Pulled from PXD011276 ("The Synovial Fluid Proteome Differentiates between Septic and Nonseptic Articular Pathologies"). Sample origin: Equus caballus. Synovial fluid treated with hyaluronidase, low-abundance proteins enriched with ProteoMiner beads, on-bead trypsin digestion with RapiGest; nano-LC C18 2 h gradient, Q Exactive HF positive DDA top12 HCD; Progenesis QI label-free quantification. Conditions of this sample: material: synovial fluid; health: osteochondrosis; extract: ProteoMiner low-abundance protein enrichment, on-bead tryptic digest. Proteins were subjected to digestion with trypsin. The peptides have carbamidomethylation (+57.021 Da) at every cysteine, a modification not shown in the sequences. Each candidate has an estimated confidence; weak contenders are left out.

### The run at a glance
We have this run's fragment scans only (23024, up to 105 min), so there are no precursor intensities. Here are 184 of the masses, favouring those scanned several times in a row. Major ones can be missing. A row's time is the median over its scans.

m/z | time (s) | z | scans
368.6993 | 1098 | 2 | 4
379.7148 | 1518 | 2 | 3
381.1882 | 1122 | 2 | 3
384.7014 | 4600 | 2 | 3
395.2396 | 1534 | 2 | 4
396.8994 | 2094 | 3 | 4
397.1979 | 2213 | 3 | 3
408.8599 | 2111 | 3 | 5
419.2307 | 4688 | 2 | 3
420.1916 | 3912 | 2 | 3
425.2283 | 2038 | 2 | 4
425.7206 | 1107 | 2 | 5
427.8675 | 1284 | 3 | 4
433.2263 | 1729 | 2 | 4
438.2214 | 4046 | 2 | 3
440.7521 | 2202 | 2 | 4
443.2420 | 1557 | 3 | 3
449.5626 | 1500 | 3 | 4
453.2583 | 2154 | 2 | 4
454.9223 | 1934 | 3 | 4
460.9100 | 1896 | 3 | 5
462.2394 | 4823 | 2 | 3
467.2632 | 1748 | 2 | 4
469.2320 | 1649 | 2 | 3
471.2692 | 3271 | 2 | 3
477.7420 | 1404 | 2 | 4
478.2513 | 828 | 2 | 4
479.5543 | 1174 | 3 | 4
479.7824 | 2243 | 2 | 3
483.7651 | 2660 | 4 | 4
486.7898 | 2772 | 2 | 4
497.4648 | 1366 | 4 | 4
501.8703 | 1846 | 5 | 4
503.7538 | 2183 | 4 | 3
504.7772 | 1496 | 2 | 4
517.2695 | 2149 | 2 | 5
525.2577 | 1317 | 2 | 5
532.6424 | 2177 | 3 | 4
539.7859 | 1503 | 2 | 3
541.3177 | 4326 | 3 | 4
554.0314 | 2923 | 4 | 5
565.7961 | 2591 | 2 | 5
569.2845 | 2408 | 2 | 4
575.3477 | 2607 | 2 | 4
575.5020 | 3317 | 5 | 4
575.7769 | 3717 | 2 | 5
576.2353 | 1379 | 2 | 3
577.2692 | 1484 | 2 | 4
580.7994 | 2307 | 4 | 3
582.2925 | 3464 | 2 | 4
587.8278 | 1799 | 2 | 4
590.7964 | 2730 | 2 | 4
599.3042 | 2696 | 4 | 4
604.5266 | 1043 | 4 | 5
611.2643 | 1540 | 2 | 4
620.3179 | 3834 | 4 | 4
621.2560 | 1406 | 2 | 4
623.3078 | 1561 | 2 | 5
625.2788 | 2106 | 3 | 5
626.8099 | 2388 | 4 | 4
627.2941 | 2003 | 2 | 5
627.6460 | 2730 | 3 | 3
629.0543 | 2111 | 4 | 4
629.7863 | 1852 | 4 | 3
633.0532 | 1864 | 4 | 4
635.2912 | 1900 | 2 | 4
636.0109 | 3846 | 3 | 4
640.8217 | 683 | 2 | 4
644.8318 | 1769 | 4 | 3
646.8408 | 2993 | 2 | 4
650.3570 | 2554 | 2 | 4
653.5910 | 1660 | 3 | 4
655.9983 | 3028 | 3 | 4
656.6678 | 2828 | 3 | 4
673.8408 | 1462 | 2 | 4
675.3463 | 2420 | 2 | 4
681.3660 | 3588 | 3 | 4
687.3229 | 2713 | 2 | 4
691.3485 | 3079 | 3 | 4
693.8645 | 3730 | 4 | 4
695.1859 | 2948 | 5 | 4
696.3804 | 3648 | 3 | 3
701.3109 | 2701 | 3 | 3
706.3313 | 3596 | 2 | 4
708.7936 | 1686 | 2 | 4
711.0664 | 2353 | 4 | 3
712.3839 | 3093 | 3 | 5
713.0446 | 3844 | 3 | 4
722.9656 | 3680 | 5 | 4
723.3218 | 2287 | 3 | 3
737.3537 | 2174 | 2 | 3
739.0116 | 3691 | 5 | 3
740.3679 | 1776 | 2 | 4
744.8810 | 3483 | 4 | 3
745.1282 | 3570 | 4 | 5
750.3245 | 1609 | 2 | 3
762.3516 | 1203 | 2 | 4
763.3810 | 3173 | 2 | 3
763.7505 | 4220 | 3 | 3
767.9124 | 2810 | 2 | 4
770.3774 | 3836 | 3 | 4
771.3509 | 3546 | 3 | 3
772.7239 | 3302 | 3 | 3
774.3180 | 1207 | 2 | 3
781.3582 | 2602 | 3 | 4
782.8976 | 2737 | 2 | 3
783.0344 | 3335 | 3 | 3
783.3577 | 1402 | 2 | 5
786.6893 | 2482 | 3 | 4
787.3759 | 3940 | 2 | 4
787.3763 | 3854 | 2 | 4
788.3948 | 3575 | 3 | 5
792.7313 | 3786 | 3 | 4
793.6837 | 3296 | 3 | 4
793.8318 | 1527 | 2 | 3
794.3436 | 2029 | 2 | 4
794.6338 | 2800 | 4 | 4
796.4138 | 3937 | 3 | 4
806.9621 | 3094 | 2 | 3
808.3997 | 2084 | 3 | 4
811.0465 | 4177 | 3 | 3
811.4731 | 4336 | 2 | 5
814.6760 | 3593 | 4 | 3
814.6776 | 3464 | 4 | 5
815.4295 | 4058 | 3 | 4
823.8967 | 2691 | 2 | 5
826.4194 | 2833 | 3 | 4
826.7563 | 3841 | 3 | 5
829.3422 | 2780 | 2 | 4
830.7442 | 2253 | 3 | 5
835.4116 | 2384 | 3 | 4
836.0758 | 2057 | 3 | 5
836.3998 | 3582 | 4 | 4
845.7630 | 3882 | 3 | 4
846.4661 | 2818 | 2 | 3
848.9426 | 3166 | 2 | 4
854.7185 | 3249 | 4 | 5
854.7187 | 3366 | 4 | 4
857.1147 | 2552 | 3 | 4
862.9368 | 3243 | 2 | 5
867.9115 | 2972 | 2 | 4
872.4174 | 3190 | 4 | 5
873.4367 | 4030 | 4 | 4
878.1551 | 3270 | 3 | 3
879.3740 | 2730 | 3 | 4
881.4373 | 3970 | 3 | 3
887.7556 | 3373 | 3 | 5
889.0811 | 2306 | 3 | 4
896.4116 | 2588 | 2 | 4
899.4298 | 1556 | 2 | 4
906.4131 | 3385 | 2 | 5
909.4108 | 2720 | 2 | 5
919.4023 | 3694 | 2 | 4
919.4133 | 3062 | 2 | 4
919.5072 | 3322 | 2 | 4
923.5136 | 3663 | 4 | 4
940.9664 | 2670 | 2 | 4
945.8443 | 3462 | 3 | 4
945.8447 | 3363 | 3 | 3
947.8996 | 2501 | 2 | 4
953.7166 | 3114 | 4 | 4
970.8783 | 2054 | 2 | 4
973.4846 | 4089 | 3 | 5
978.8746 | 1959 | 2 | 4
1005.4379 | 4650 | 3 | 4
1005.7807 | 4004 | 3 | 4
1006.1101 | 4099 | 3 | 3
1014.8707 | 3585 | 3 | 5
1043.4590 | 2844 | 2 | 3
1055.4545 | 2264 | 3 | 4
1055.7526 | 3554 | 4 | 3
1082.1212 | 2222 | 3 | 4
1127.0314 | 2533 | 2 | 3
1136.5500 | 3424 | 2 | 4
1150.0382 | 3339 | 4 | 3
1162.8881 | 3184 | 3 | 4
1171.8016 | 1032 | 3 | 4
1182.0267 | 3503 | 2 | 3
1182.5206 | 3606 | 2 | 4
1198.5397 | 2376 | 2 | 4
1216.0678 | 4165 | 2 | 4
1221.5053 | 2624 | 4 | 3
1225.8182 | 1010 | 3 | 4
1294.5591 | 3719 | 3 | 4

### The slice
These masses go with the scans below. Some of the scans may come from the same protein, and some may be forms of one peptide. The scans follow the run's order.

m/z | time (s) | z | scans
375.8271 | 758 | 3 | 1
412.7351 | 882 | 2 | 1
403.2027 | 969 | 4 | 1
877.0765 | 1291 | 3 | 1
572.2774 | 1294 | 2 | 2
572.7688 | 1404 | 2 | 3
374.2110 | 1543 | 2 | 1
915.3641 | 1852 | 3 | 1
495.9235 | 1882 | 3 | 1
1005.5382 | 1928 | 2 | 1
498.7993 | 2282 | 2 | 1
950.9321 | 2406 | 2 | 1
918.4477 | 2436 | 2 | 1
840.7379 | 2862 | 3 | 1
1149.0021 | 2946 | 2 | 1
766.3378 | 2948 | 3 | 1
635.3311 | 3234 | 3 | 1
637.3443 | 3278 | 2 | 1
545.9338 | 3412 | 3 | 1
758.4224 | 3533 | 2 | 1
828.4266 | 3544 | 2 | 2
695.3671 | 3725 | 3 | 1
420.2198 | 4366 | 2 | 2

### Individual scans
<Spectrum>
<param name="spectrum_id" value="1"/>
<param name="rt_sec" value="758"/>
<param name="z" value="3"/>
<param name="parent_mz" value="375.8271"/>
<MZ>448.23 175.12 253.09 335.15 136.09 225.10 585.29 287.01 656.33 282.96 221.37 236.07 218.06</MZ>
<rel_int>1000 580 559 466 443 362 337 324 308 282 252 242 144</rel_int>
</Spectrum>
ID: DHGCAHICR, confident
Fragment assignments:
y1 175.12
internal GC 218.06
a2 225.10
b2 253.09
y2 335.15
y3 448.23
y4 585.29
y5 656.33

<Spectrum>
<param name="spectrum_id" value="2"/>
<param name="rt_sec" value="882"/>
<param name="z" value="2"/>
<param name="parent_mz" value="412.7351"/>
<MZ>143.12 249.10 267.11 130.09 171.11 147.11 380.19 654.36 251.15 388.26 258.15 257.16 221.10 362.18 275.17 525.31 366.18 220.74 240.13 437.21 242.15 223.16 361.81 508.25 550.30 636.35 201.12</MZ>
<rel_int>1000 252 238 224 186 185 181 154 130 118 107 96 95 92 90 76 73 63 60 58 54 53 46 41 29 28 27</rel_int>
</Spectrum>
ID: HELGLQK, fairly confident
Fragment assignments:
y1-NH3 130.09
internal LG-CO 143.12
y1 147.11
internal LG 171.11
internal LQ 242.15
b2-H2O 249.10
y2-H2O 257.16
y2-NH3 258.15
b2 267.11
y2 275.17
b3-H2O 362.18
b3 380.19
y3 388.26
b4 437.21
b5 550.30

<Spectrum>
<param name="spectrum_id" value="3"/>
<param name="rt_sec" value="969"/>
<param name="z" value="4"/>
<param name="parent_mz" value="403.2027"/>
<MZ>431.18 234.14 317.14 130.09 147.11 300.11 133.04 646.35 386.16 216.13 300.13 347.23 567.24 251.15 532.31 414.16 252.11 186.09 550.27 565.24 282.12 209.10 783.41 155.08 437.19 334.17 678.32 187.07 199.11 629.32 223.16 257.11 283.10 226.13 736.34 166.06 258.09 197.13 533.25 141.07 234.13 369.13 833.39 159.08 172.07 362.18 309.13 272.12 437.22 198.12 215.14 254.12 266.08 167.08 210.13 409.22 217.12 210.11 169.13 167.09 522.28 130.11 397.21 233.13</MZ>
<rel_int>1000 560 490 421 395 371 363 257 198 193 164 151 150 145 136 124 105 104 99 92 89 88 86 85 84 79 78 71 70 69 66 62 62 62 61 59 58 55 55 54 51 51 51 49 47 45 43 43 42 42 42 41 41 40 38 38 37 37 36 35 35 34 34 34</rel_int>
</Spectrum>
ID: CRNPGELHNGQISK, confident
Fragment assignments:
y1-NH3 130.09
a1 133.04
y1 147.11
internal PG 155.08
internal GE-CO 159.08
internal NG 172.07
internal GQ 186.09
internal GE 187.07
y2-H2O 216.13
y2-NH3 217.12
internal LH-CO 223.16
y2 234.14
internal LH 251.15
internal HN 252.11
b2-NH3 300.11
internal NGQ 300.13
internal HNG 309.13
b2 317.14
y3 347.23
internal PGEL 397.21
b3-NH3 414.16
b3 431.18
internal HNGQ 437.19
internal GELH 437.22
y5 532.31
b5-H2O 567.24
y6-NH3 629.32
y6 646.35
y7 783.41

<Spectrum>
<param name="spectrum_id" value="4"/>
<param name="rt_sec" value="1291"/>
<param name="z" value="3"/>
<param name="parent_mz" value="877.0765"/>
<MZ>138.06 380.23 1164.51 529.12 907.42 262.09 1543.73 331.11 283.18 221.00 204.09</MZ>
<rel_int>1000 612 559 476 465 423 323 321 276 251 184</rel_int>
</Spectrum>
ID: TCSAPEPSKQPPGKPCPGSAYEQR, tentative
Fragment assignments:
b2 262.09
internal PGK 283.18
b3-H2O 331.11
internal PPGK 380.23
y8 907.42
y10 1164.51
y14 1543.73

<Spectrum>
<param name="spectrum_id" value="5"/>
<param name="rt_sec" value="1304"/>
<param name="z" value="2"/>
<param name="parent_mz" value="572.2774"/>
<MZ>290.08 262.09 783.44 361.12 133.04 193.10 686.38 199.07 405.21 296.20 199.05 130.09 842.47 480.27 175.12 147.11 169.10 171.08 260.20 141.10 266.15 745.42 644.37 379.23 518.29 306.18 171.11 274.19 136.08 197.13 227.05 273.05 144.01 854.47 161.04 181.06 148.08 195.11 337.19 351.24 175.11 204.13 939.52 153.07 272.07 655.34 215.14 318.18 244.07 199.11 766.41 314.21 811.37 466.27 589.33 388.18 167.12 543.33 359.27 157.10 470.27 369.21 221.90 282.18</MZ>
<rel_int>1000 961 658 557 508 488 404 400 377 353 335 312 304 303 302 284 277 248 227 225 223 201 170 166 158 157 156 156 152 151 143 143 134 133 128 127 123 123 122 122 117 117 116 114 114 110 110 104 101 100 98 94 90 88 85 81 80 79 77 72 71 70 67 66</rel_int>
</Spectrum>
ID: CEAPPAISNGK, confident
Fragment assignments:
y1-NH3 130.09
a1 133.04
internal AP-CO 141.10
y1 147.11
internal PP-CO 167.12
internal AP 169.10
internal PP 195.11
y2 204.13
a2 262.09
internal APP 266.15
b2-H2O 272.07
internal PAI 282.18
b2 290.08
y3 318.18
internal APPA 337.19
b3 361.12
internal PAIS 369.21
internal PPAI 379.23
y4-NH3 388.18
y4 405.21
internal PPAIS 466.27
y5 518.29
y6 589.33
y7 686.38
y8-NH3 766.41
y8 783.44
y9 854.47

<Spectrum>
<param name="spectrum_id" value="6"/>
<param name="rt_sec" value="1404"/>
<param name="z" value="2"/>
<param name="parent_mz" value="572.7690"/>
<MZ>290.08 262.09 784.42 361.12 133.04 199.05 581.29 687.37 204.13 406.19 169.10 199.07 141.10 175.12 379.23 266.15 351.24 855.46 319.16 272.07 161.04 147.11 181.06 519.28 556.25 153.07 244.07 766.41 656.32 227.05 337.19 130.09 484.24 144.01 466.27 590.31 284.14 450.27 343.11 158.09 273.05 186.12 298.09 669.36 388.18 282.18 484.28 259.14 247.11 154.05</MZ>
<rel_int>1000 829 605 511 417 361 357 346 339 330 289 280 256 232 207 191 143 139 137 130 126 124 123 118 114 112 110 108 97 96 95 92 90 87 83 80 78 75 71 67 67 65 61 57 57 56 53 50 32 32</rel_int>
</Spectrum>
Relative to scan 5, the neutral mass is about 0.98 Da heavier. The peaks in common include scan 5's b2, b3, y1 and y2. Shifted by that mass: that scan's y3 to 319.16, y4 to 406.19, y5 to 519.28, y6 to 590.31, y7 to 687.37.
ID: CEAPPAISN[+0.9840]GK, confident
Fragment assignments:
y1-NH3 130.09
a1 133.04
internal AP-CO 141.10
y1 147.11
internal AP 169.10
y2-H2O 186.12
y2 204.13
a2 262.09
internal APP 266.15
b2-H2O 272.07
internal PAI 282.18
b2 290.08
y3 319.16
internal APPA 337.19
b3-H2O 343.11
b3 361.12
internal PPAI 379.23
y4-H2O 388.18
y4 406.19
internal PPAIS 466.27
y10-NH3(2+) 484.24
y5 519.28
internal PPAISN[+0.9840] 581.29
y6 590.31
y7-H2O 669.36
y7 687.37
y8-H2O 766.41
y8 784.42
y9 855.46

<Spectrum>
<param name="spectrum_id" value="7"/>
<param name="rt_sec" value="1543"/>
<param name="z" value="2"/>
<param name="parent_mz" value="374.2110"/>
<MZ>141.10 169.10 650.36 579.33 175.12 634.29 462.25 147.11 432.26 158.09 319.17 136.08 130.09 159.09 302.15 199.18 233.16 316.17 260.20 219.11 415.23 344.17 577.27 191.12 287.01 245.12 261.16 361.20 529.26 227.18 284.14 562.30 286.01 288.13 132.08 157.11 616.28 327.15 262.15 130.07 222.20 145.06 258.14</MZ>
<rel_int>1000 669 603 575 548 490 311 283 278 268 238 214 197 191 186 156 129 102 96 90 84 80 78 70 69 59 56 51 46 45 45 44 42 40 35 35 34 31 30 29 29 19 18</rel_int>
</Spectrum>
ID: PAFIGSR, confident
Fragment assignments:
a2 141.10
internal GS 145.06
y1-H2O 157.11
y1-NH3 158.09
b2 169.10
y1 175.12
internal AF-CO 191.12
internal AF 219.11
internal FI-CO 233.16
y2-NH3 245.12
internal IGS 258.14
internal FI 261.16
y2 262.15
y3-NH3 302.15
b3 316.17
y3 319.17
y4-NH3 415.23
y4 432.26
y5-NH3 562.30
y5 579.33
y6 650.36

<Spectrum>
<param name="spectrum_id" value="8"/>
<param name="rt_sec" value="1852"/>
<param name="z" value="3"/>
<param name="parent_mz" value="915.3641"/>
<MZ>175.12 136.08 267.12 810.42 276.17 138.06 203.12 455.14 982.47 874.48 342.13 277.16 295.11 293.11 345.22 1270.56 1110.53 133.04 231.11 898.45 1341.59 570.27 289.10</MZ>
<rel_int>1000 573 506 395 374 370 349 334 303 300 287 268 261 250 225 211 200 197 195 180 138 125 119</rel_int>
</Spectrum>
ID: M[+15.9949]FCAGYDSNPEDACQGDSGGPHVTR, fairly confident
Fragment assignments:
Imm-C(cam) 133.04
Imm-Y 136.08
y1 175.12
b2-CH4SO 231.11
a2 267.12
y2 276.17
internal CQ 289.10
b2 295.11
internal PED 342.13
b3 455.14
y8 810.42
y10 982.47
y11 1110.53
y12 1270.56
y13 1341.59

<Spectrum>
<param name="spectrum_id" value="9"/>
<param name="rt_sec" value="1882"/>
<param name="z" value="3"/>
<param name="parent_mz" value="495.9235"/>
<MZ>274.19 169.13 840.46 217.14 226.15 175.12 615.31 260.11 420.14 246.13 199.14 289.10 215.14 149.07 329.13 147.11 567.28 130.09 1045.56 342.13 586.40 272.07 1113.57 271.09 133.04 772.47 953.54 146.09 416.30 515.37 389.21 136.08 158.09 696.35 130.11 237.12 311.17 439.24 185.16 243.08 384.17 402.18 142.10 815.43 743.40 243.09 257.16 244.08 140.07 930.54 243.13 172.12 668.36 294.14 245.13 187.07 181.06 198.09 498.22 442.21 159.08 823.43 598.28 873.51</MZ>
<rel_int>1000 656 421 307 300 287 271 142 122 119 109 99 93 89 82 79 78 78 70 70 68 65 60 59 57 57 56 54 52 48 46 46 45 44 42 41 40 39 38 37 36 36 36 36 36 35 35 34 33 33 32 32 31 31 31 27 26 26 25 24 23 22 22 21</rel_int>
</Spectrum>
ID: IMQCLPKPEDVR, confident
Fragment assignments:
Imm-C(cam) 133.04
y1-NH3 158.09
y1 175.12
a2 217.14
internal PK 226.15
b2 245.13
y2-NH3 257.16
internal MQ 260.11
y2 274.19
internal QC 289.10
internal PED 342.13
y3 389.21
internal QCL 402.18
internal MQC 420.14
internal PKPED 567.28
y5-NH3 598.28
y5 615.31
y6 743.40
y7-NH3 823.43
y7 840.46
y8 953.54
y9 1113.57
Likely also present: VVIEDGTGEAVLKR (3+), giving b2 199.14, y3 416.30, y4 515.37, y5 586.40, y7 772.47, y8 873.51, y9 930.54, y10 1045.56

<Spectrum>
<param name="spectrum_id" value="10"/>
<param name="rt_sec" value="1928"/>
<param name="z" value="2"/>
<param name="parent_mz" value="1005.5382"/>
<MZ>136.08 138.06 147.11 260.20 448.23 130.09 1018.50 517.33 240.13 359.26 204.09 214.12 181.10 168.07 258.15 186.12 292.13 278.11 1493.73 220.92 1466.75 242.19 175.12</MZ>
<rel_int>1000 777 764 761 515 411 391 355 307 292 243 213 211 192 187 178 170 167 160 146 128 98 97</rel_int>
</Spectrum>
ID: YQRPTKEDVYNVGTVLK, fairly confident
Fragment assignments:
y1-NH3 130.09
Imm-Y 136.08
y1 147.11
internal NV-CO 186.12
internal NV 214.12
internal KE-H2O 240.13
y2-H2O 242.19
internal KE 258.15
y2 260.20
internal YN 278.11
b2 292.13
y3 359.26
b3 448.23
y5 517.33
b8 1018.50
b12 1493.73

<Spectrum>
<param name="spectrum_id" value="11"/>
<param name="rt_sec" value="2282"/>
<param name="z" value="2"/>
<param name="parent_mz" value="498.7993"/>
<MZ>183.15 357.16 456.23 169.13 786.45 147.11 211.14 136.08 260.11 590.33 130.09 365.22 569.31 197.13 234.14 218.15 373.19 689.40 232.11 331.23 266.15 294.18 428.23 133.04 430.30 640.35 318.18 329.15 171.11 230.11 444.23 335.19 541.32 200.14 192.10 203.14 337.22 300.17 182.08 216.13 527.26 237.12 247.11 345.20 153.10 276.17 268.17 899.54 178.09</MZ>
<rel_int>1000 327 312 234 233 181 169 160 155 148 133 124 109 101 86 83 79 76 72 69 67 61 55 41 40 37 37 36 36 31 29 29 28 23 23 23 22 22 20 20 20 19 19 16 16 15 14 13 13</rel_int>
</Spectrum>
ID: PLPVCVIAK, confident
Fragment assignments:
y1-NH3 130.09
Imm-C(cam) 133.04
y1 147.11
internal PV-CO 169.13
a2 183.15
internal PV 197.13
y2-H2O 200.14
b2 211.14
y2 218.15
internal VC-CO 232.11
internal VC 260.11
y3 331.23
internal PVC 357.16
internal CVI 373.19
y4 430.30
internal CVIA 444.23
internal PVCV 456.23
internal PVCVI 569.31
y5 590.33
internal PVCVIA 640.35
y6 689.40
y7 786.45
y8 899.54

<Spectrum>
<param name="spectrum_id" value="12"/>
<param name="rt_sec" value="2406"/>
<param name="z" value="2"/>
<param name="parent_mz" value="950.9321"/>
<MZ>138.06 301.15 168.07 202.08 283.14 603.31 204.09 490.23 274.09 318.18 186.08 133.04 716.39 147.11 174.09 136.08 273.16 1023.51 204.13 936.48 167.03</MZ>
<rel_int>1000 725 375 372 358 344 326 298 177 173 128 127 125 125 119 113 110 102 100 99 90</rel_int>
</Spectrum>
ID: NSVVCSCASGYILGDNGK, confident
Fragment assignments:
Imm-C(cam) 133.04
Imm-Y 136.08
y1 147.11
a2 174.09
b2 202.08
y2 204.13
a3 273.16
b3-H2O 283.14
b3 301.15
y3 318.18
y5 490.23
y6 603.31
y7 716.39
y9 936.48
y10 1023.51

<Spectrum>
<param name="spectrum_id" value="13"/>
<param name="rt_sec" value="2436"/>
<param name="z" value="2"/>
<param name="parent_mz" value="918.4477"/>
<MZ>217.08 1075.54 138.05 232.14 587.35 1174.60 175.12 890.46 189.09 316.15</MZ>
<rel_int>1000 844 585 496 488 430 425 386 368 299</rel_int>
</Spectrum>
ID: SEVQAM[+15.9949]VGQSTDELLGR, confident
Fragment assignments:
y1 175.12
a2 189.09
b2 217.08
y2 232.14
b3 316.15
y5 587.35
y8 890.46
y10 1075.54
y11 1174.60

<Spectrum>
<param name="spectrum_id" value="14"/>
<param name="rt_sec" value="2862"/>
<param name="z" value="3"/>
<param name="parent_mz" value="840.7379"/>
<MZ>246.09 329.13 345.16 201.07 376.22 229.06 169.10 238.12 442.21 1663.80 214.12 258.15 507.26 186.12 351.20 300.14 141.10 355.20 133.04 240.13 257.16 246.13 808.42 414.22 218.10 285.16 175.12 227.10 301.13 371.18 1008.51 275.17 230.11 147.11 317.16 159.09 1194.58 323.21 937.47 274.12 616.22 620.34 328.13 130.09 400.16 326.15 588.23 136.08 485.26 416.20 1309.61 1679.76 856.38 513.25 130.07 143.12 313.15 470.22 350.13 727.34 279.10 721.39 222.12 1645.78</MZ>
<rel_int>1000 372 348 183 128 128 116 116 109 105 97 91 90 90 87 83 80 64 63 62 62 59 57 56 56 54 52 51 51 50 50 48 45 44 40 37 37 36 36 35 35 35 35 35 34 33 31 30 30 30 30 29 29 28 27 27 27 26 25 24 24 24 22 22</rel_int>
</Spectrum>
ID: MNVAPACLPEKDWAESTLMTQK, confident
Fragment assignments:
y1-NH3 130.09
Imm-C(cam) 133.04
internal AP-CO 141.10
y1 147.11
Imm-W 159.09
internal AP 169.10
internal NV-CO 186.12
internal NV 214.12
a2 218.10
internal PE 227.10
b2-NH3 229.06
internal TQ 230.11
internal APA 240.13
b2 246.09
internal CL-CO 246.13
y2-H2O 257.16
y2-NH3 258.15
internal CL 274.12
y2 275.17
internal NVA 285.16
a3 317.16
b3-NH3 328.13
internal PAC 329.13
b3 345.16
internal PEK 355.20
internal CLP 371.18
y3 376.22
internal APAC 400.16
b4 416.20
internal PACL 442.21
internal PEKD 470.22
a5 485.26
y4 507.26
b5 513.25
y5 620.34
y6 721.39
internal PEKDWA 727.34
y7 808.42
y8 937.47
y9 1008.51
y10 1194.58
y11 1309.61
y14-H2O 1645.78
y14 1663.80

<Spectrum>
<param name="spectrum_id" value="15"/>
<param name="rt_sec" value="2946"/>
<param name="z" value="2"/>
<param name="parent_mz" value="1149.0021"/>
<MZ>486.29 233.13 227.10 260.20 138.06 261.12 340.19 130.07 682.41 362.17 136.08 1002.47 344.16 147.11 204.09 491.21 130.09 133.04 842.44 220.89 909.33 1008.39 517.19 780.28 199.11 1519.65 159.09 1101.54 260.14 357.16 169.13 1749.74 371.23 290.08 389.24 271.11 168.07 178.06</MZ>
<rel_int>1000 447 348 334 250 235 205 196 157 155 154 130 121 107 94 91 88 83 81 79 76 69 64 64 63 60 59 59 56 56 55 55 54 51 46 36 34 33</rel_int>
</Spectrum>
ID: WTPYTECEEVCCPVPELK, confident
Fragment assignments:
y1-NH3 130.09
Imm-C(cam) 133.04
Imm-Y 136.08
y1 147.11
Imm-W 159.09
internal TP 199.11
internal PE 227.10
internal PY-CO 233.13
a2 260.14
y2 260.20
internal PY 261.12
internal EC 290.08
internal PEL 340.19
internal TPY-H2O 344.16
internal CPV 357.16
internal TPY 362.17
y3-H2O 371.23
y3 389.24
y4 486.29
internal PYTE 491.21
internal VCCP 517.19
y6 682.41
internal PYTECE 780.28
y7 842.44
y8 1002.47
y9 1101.54
y12 1519.65
y14 1749.74

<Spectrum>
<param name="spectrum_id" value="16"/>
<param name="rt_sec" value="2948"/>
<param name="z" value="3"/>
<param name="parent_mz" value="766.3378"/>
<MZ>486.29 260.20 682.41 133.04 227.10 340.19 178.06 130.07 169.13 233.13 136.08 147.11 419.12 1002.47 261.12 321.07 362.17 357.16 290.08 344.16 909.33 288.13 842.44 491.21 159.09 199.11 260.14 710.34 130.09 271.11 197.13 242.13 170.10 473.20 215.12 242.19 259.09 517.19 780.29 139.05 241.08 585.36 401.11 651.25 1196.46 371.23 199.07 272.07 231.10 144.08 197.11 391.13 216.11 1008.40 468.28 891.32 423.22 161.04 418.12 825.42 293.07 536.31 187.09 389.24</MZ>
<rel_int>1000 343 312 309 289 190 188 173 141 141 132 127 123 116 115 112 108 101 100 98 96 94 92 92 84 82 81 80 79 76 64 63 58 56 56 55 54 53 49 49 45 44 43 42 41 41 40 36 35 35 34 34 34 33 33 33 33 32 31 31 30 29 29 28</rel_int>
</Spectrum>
Same neutral mass as scan 15, at another charge and at about the same time. Shared peaks include that scan's y1, y2, y3, y4, y6, y7 and y8.
ID: WTPYTECEEVCCPVPELK, confident
Fragment assignments:
y1-NH3 130.09
Imm-C(cam) 133.04
Imm-Y 136.08
y1 147.11
Imm-W 159.09
internal PV-CO 169.13
internal PV 197.13
internal TP 199.11
internal PE 227.10
internal TE 231.10
internal PY-CO 233.13
internal EE-H2O 241.08
y2-H2O 242.19
internal EE 259.09
a2 260.14
y2 260.20
internal PY 261.12
internal EC-H2O 272.07
b2 288.13
internal EC 290.08
internal CC-CO 293.07
internal CC 321.07
internal PEL 340.19
internal TPY-H2O 344.16
internal CPV 357.16
internal TPY 362.17
y3-H2O 371.23
y3 389.24
internal TEC 391.13
internal ECE-H2O 401.11
internal CCP 418.12
internal ECE 419.12
internal PVPE 423.22
y4-H2O 468.28
y4 486.29
internal PYTE 491.21
internal VCCP 517.19
internal PVPEL 536.31
y5 585.36
internal PYTEC 651.25
y6 682.41
internal PYTECE 780.29
y7-NH3 825.42
y7 842.44
y8 1002.47
b9 1196.46

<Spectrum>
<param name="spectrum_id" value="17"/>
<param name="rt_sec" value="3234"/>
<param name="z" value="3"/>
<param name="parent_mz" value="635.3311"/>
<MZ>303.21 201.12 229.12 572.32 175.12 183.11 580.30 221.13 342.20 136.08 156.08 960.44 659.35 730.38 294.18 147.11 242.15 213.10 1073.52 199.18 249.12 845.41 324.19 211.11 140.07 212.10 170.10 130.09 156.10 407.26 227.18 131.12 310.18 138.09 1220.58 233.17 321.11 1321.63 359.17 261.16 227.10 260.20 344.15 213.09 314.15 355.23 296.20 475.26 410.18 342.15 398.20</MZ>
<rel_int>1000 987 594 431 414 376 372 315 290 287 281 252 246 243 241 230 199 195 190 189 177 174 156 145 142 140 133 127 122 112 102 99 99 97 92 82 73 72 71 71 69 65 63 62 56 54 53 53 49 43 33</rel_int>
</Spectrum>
ID: EVLLQTFLDDASPGDKR, confident
Fragment assignments:
y1 175.12
internal LL-CO 199.18
a2 201.12
b2-H2O 211.11
internal TF-CO 221.13
internal LL 227.18
b2 229.12
internal FL-CO 233.17
internal LQ 242.15
internal TF 249.12
internal FL 261.16
y2 303.21
b3-H2O 324.19
b3 342.20
internal LDD 344.15
internal LLQ 355.23
internal PGDK 398.20
y4 475.26
y5 572.32
y6 659.35
y7 730.38
y8 845.41
y9 960.44
y10 1073.52
y12 1321.63

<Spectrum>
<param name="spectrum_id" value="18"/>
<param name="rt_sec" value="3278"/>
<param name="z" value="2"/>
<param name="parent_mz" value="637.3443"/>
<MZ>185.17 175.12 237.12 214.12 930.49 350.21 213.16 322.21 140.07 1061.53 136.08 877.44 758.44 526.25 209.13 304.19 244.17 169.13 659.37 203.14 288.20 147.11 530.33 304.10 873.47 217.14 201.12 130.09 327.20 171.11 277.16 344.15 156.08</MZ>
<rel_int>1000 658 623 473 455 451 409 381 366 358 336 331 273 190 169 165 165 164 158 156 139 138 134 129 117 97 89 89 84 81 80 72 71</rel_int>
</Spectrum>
ID: VLMGDVEELIR, confident
Fragment assignments:
y1 175.12
a2 185.17
b2 213.16
y2 288.20
internal MGD 304.10
internal DVE 344.15
y4 530.33
y5 659.37
y6 758.44
y7 873.47
y8 930.49
y9 1061.53

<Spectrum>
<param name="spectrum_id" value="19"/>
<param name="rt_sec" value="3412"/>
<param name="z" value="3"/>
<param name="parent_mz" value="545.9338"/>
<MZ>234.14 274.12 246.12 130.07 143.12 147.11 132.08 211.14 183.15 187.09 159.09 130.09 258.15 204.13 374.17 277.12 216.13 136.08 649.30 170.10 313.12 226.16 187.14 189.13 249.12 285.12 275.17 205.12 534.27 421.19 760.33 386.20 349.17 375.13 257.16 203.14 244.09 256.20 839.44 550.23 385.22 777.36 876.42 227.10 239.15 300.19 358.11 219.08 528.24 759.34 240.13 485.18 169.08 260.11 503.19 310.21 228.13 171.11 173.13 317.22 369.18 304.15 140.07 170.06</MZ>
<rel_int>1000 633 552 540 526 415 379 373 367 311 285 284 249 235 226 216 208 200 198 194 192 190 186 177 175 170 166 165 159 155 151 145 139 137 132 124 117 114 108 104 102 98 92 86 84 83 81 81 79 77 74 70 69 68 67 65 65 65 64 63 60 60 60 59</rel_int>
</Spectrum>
ID: SWFEPLVQDMQQK, confident
Fragment assignments:
y1-NH3 130.09
y1 147.11
Imm-W 159.09
a2 246.12
y2-H2O 257.16
y2-NH3 258.15
b2 274.12
y2 275.17
internal PLV 310.21
internal FEP 374.17
internal QDM 375.13
y3-H2O 385.22
y3-NH3 386.20
b3 421.19
internal QDMQ 503.19
y4 534.27
b4 550.23
y5 649.30
y6-H2O 759.34
y6-NH3 760.33
y6 777.36
y7 876.42

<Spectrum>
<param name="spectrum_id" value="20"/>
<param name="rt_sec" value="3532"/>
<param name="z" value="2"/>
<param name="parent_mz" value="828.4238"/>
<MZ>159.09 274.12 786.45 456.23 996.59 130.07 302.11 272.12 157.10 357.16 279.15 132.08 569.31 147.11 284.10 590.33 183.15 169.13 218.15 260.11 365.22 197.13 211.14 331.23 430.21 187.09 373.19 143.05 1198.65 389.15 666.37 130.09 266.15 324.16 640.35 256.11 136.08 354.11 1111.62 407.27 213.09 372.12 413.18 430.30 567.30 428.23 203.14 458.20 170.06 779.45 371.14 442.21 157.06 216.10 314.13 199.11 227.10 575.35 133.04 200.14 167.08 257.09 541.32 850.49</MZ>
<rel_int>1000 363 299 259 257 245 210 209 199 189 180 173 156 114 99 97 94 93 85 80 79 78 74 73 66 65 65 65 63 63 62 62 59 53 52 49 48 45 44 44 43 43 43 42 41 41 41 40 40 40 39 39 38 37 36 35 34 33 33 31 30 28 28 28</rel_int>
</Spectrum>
Against scan 11, this peptide measures about 659.25 Da heavier. The peaks in common include scan 11's y1, y2, y3, y4, y5 and y7.
ID: GVDWSDPLPVCVIAK, confident
Fragment assignments:
y1-NH3 130.09
Imm-C(cam) 133.04
y1 147.11
b2 157.10
Imm-W 159.09
y2-H2O 200.14
y2 218.15
b3 272.12
y3 331.23
internal PVC 357.16
internal DWS-H2O 371.14
internal CVI 373.19
internal DWS 389.15
internal PLPV 407.27
a4 430.21
y4 430.30
internal PVCV 456.23
b4 458.20
internal PLPVC 567.30
internal PVCVI 569.31
y5 590.33
internal PVCVIA 640.35
internal PLPVCV 666.37
y7 786.45
y9 996.59
y10 1111.62
y11 1198.65

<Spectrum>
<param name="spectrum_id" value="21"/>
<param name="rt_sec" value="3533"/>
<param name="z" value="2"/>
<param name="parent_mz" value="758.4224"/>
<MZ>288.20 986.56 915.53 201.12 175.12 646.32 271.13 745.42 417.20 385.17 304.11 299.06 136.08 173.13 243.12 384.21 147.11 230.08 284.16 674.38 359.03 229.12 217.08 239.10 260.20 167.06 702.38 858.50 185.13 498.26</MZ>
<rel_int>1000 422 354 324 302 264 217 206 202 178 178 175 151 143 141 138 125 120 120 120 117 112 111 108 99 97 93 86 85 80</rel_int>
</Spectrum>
ID: LSTDIAGLASAIDIR, confident
Fragment assignments:
a2 173.13
y1 175.12
internal IA 185.13
b2 201.12
internal TD 217.08
internal DI 229.12
b3-H2O 284.16
y2 288.20
internal STD 304.11
b4 417.20
y6 674.38
y7 745.42
y8 858.50
y9 915.53
y10 986.56

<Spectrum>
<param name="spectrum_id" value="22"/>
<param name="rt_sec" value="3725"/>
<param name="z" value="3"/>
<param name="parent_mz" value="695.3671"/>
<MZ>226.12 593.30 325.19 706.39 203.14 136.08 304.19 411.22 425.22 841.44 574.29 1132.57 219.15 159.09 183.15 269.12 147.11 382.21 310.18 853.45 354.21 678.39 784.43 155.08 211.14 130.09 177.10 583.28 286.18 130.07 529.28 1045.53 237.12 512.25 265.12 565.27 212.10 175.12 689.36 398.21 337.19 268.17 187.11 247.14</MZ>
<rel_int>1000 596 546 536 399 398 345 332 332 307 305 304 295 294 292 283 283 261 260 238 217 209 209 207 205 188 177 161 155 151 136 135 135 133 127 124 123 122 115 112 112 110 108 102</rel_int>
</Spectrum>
ID: PQVPNGIFVSGFGPLYTYK, confident
Fragment assignments:
y1-NH3 130.09
Imm-Y 136.08
y1 147.11
internal GP 155.08
internal PL-CO 183.15
internal VS 187.11
internal PL 211.14
internal PN 212.10
internal FV-CO 219.15
b2 226.12
internal YT-CO 237.12
internal FV 247.14
internal YT 265.12
internal GPL 268.17
internal PNG 269.12
y2 310.18
b3 325.19
internal PNGI 382.21
y3 411.22
internal PNGIF 529.28
y4 574.29
b6 593.30
a7 678.39
precursor-H2O(3+) 689.36
b7 706.39
y6 784.43
y7 841.44
b8 853.45
y9 1045.53
y10 1132.57

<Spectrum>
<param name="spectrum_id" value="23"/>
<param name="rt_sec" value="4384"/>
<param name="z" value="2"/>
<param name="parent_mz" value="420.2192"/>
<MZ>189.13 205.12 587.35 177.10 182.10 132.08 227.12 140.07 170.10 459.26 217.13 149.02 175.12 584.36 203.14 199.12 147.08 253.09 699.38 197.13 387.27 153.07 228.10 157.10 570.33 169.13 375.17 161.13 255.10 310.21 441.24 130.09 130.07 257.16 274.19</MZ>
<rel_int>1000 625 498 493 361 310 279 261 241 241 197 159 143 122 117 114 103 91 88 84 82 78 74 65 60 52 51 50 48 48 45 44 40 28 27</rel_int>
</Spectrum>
ID: no confident match

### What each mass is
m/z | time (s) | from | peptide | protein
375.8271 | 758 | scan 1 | DHGCAHICR | SCUBE1
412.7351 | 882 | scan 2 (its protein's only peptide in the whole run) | HELGLQK | ARL3 (rests on one peptide)
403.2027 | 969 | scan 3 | CRNPGELHNGQISK | C4BPA
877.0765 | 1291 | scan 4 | TCSAPEPSKQPPGKPCPGSAYEQR (uncertain) | CFP, if the peptide is right
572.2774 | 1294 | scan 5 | CEAPPAISNGK | a variant or close relative of C4BPA
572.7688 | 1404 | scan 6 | CEAPPAISN[+0.9840]GK | a variant or close relative of C4BPA
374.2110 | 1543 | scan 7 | PAFIGSR | DKK3
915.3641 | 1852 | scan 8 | M[+15.9949]FCAGYDSNPEDACQGDSGGPHVTR | F10
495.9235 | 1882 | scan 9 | IMQCLPKPEDVR | C4BPA
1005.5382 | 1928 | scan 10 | YQRPTKEDVYNVGTVLK | C4BPA
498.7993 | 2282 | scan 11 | PLPVCVIAK | C4BPA
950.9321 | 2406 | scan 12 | NSVVCSCASGYILGDNGK | F10
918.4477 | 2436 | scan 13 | SEVQAM[+15.9949]VGQSTDELLGR | APOE
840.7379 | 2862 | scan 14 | MNVAPACLPEKDWAESTLMTQK | F10
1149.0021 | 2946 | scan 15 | WTPYTECEEVCCPVPELK | C4BPA
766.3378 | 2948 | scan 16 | WTPYTECEEVCCPVPELK | C4BPA
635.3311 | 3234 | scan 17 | EVLLQTFLDDASPGDKR | APOB
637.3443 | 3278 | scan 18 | VLMGDVEELIR | CPB2
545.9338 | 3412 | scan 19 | SWFEPLVQDMQQK | APOE
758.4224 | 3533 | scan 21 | LSTDIAGLASAIDIR | APOB
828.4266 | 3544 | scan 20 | GVDWSDPLPVCVIAK | C4BPA
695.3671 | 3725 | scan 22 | PQVPNGIFVSGFGPLYTYK | C4BPA
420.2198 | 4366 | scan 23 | not assigned | -

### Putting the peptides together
- Scans 3, 5, 6, 9, 10, 11, 15, 16, 20 and 22: 8 peptides of Complement component 4 binding protein alpha (C4BPA, A0A3Q2HVB6) or of its close relatives.
- Scans 8, 12 and 14: 3 peptides of Coagulation factor X (F10, F6TDH5). These scans cover residues 145-162, 337-358 and 403-427 of its 485 residues.
- Scans 13 and 19: 2 peptides of Apolipoprotein E (APOE, F6VBP9). These scans cover residues 135-151 and 267-279 of its 303 residues.
- Scans 17 and 21: 2 peptides of Apolipoprotein B (APOB, A0A3Q2HRX3). These scans cover residues 537-553 and 1862-1876 of its 4562 residues.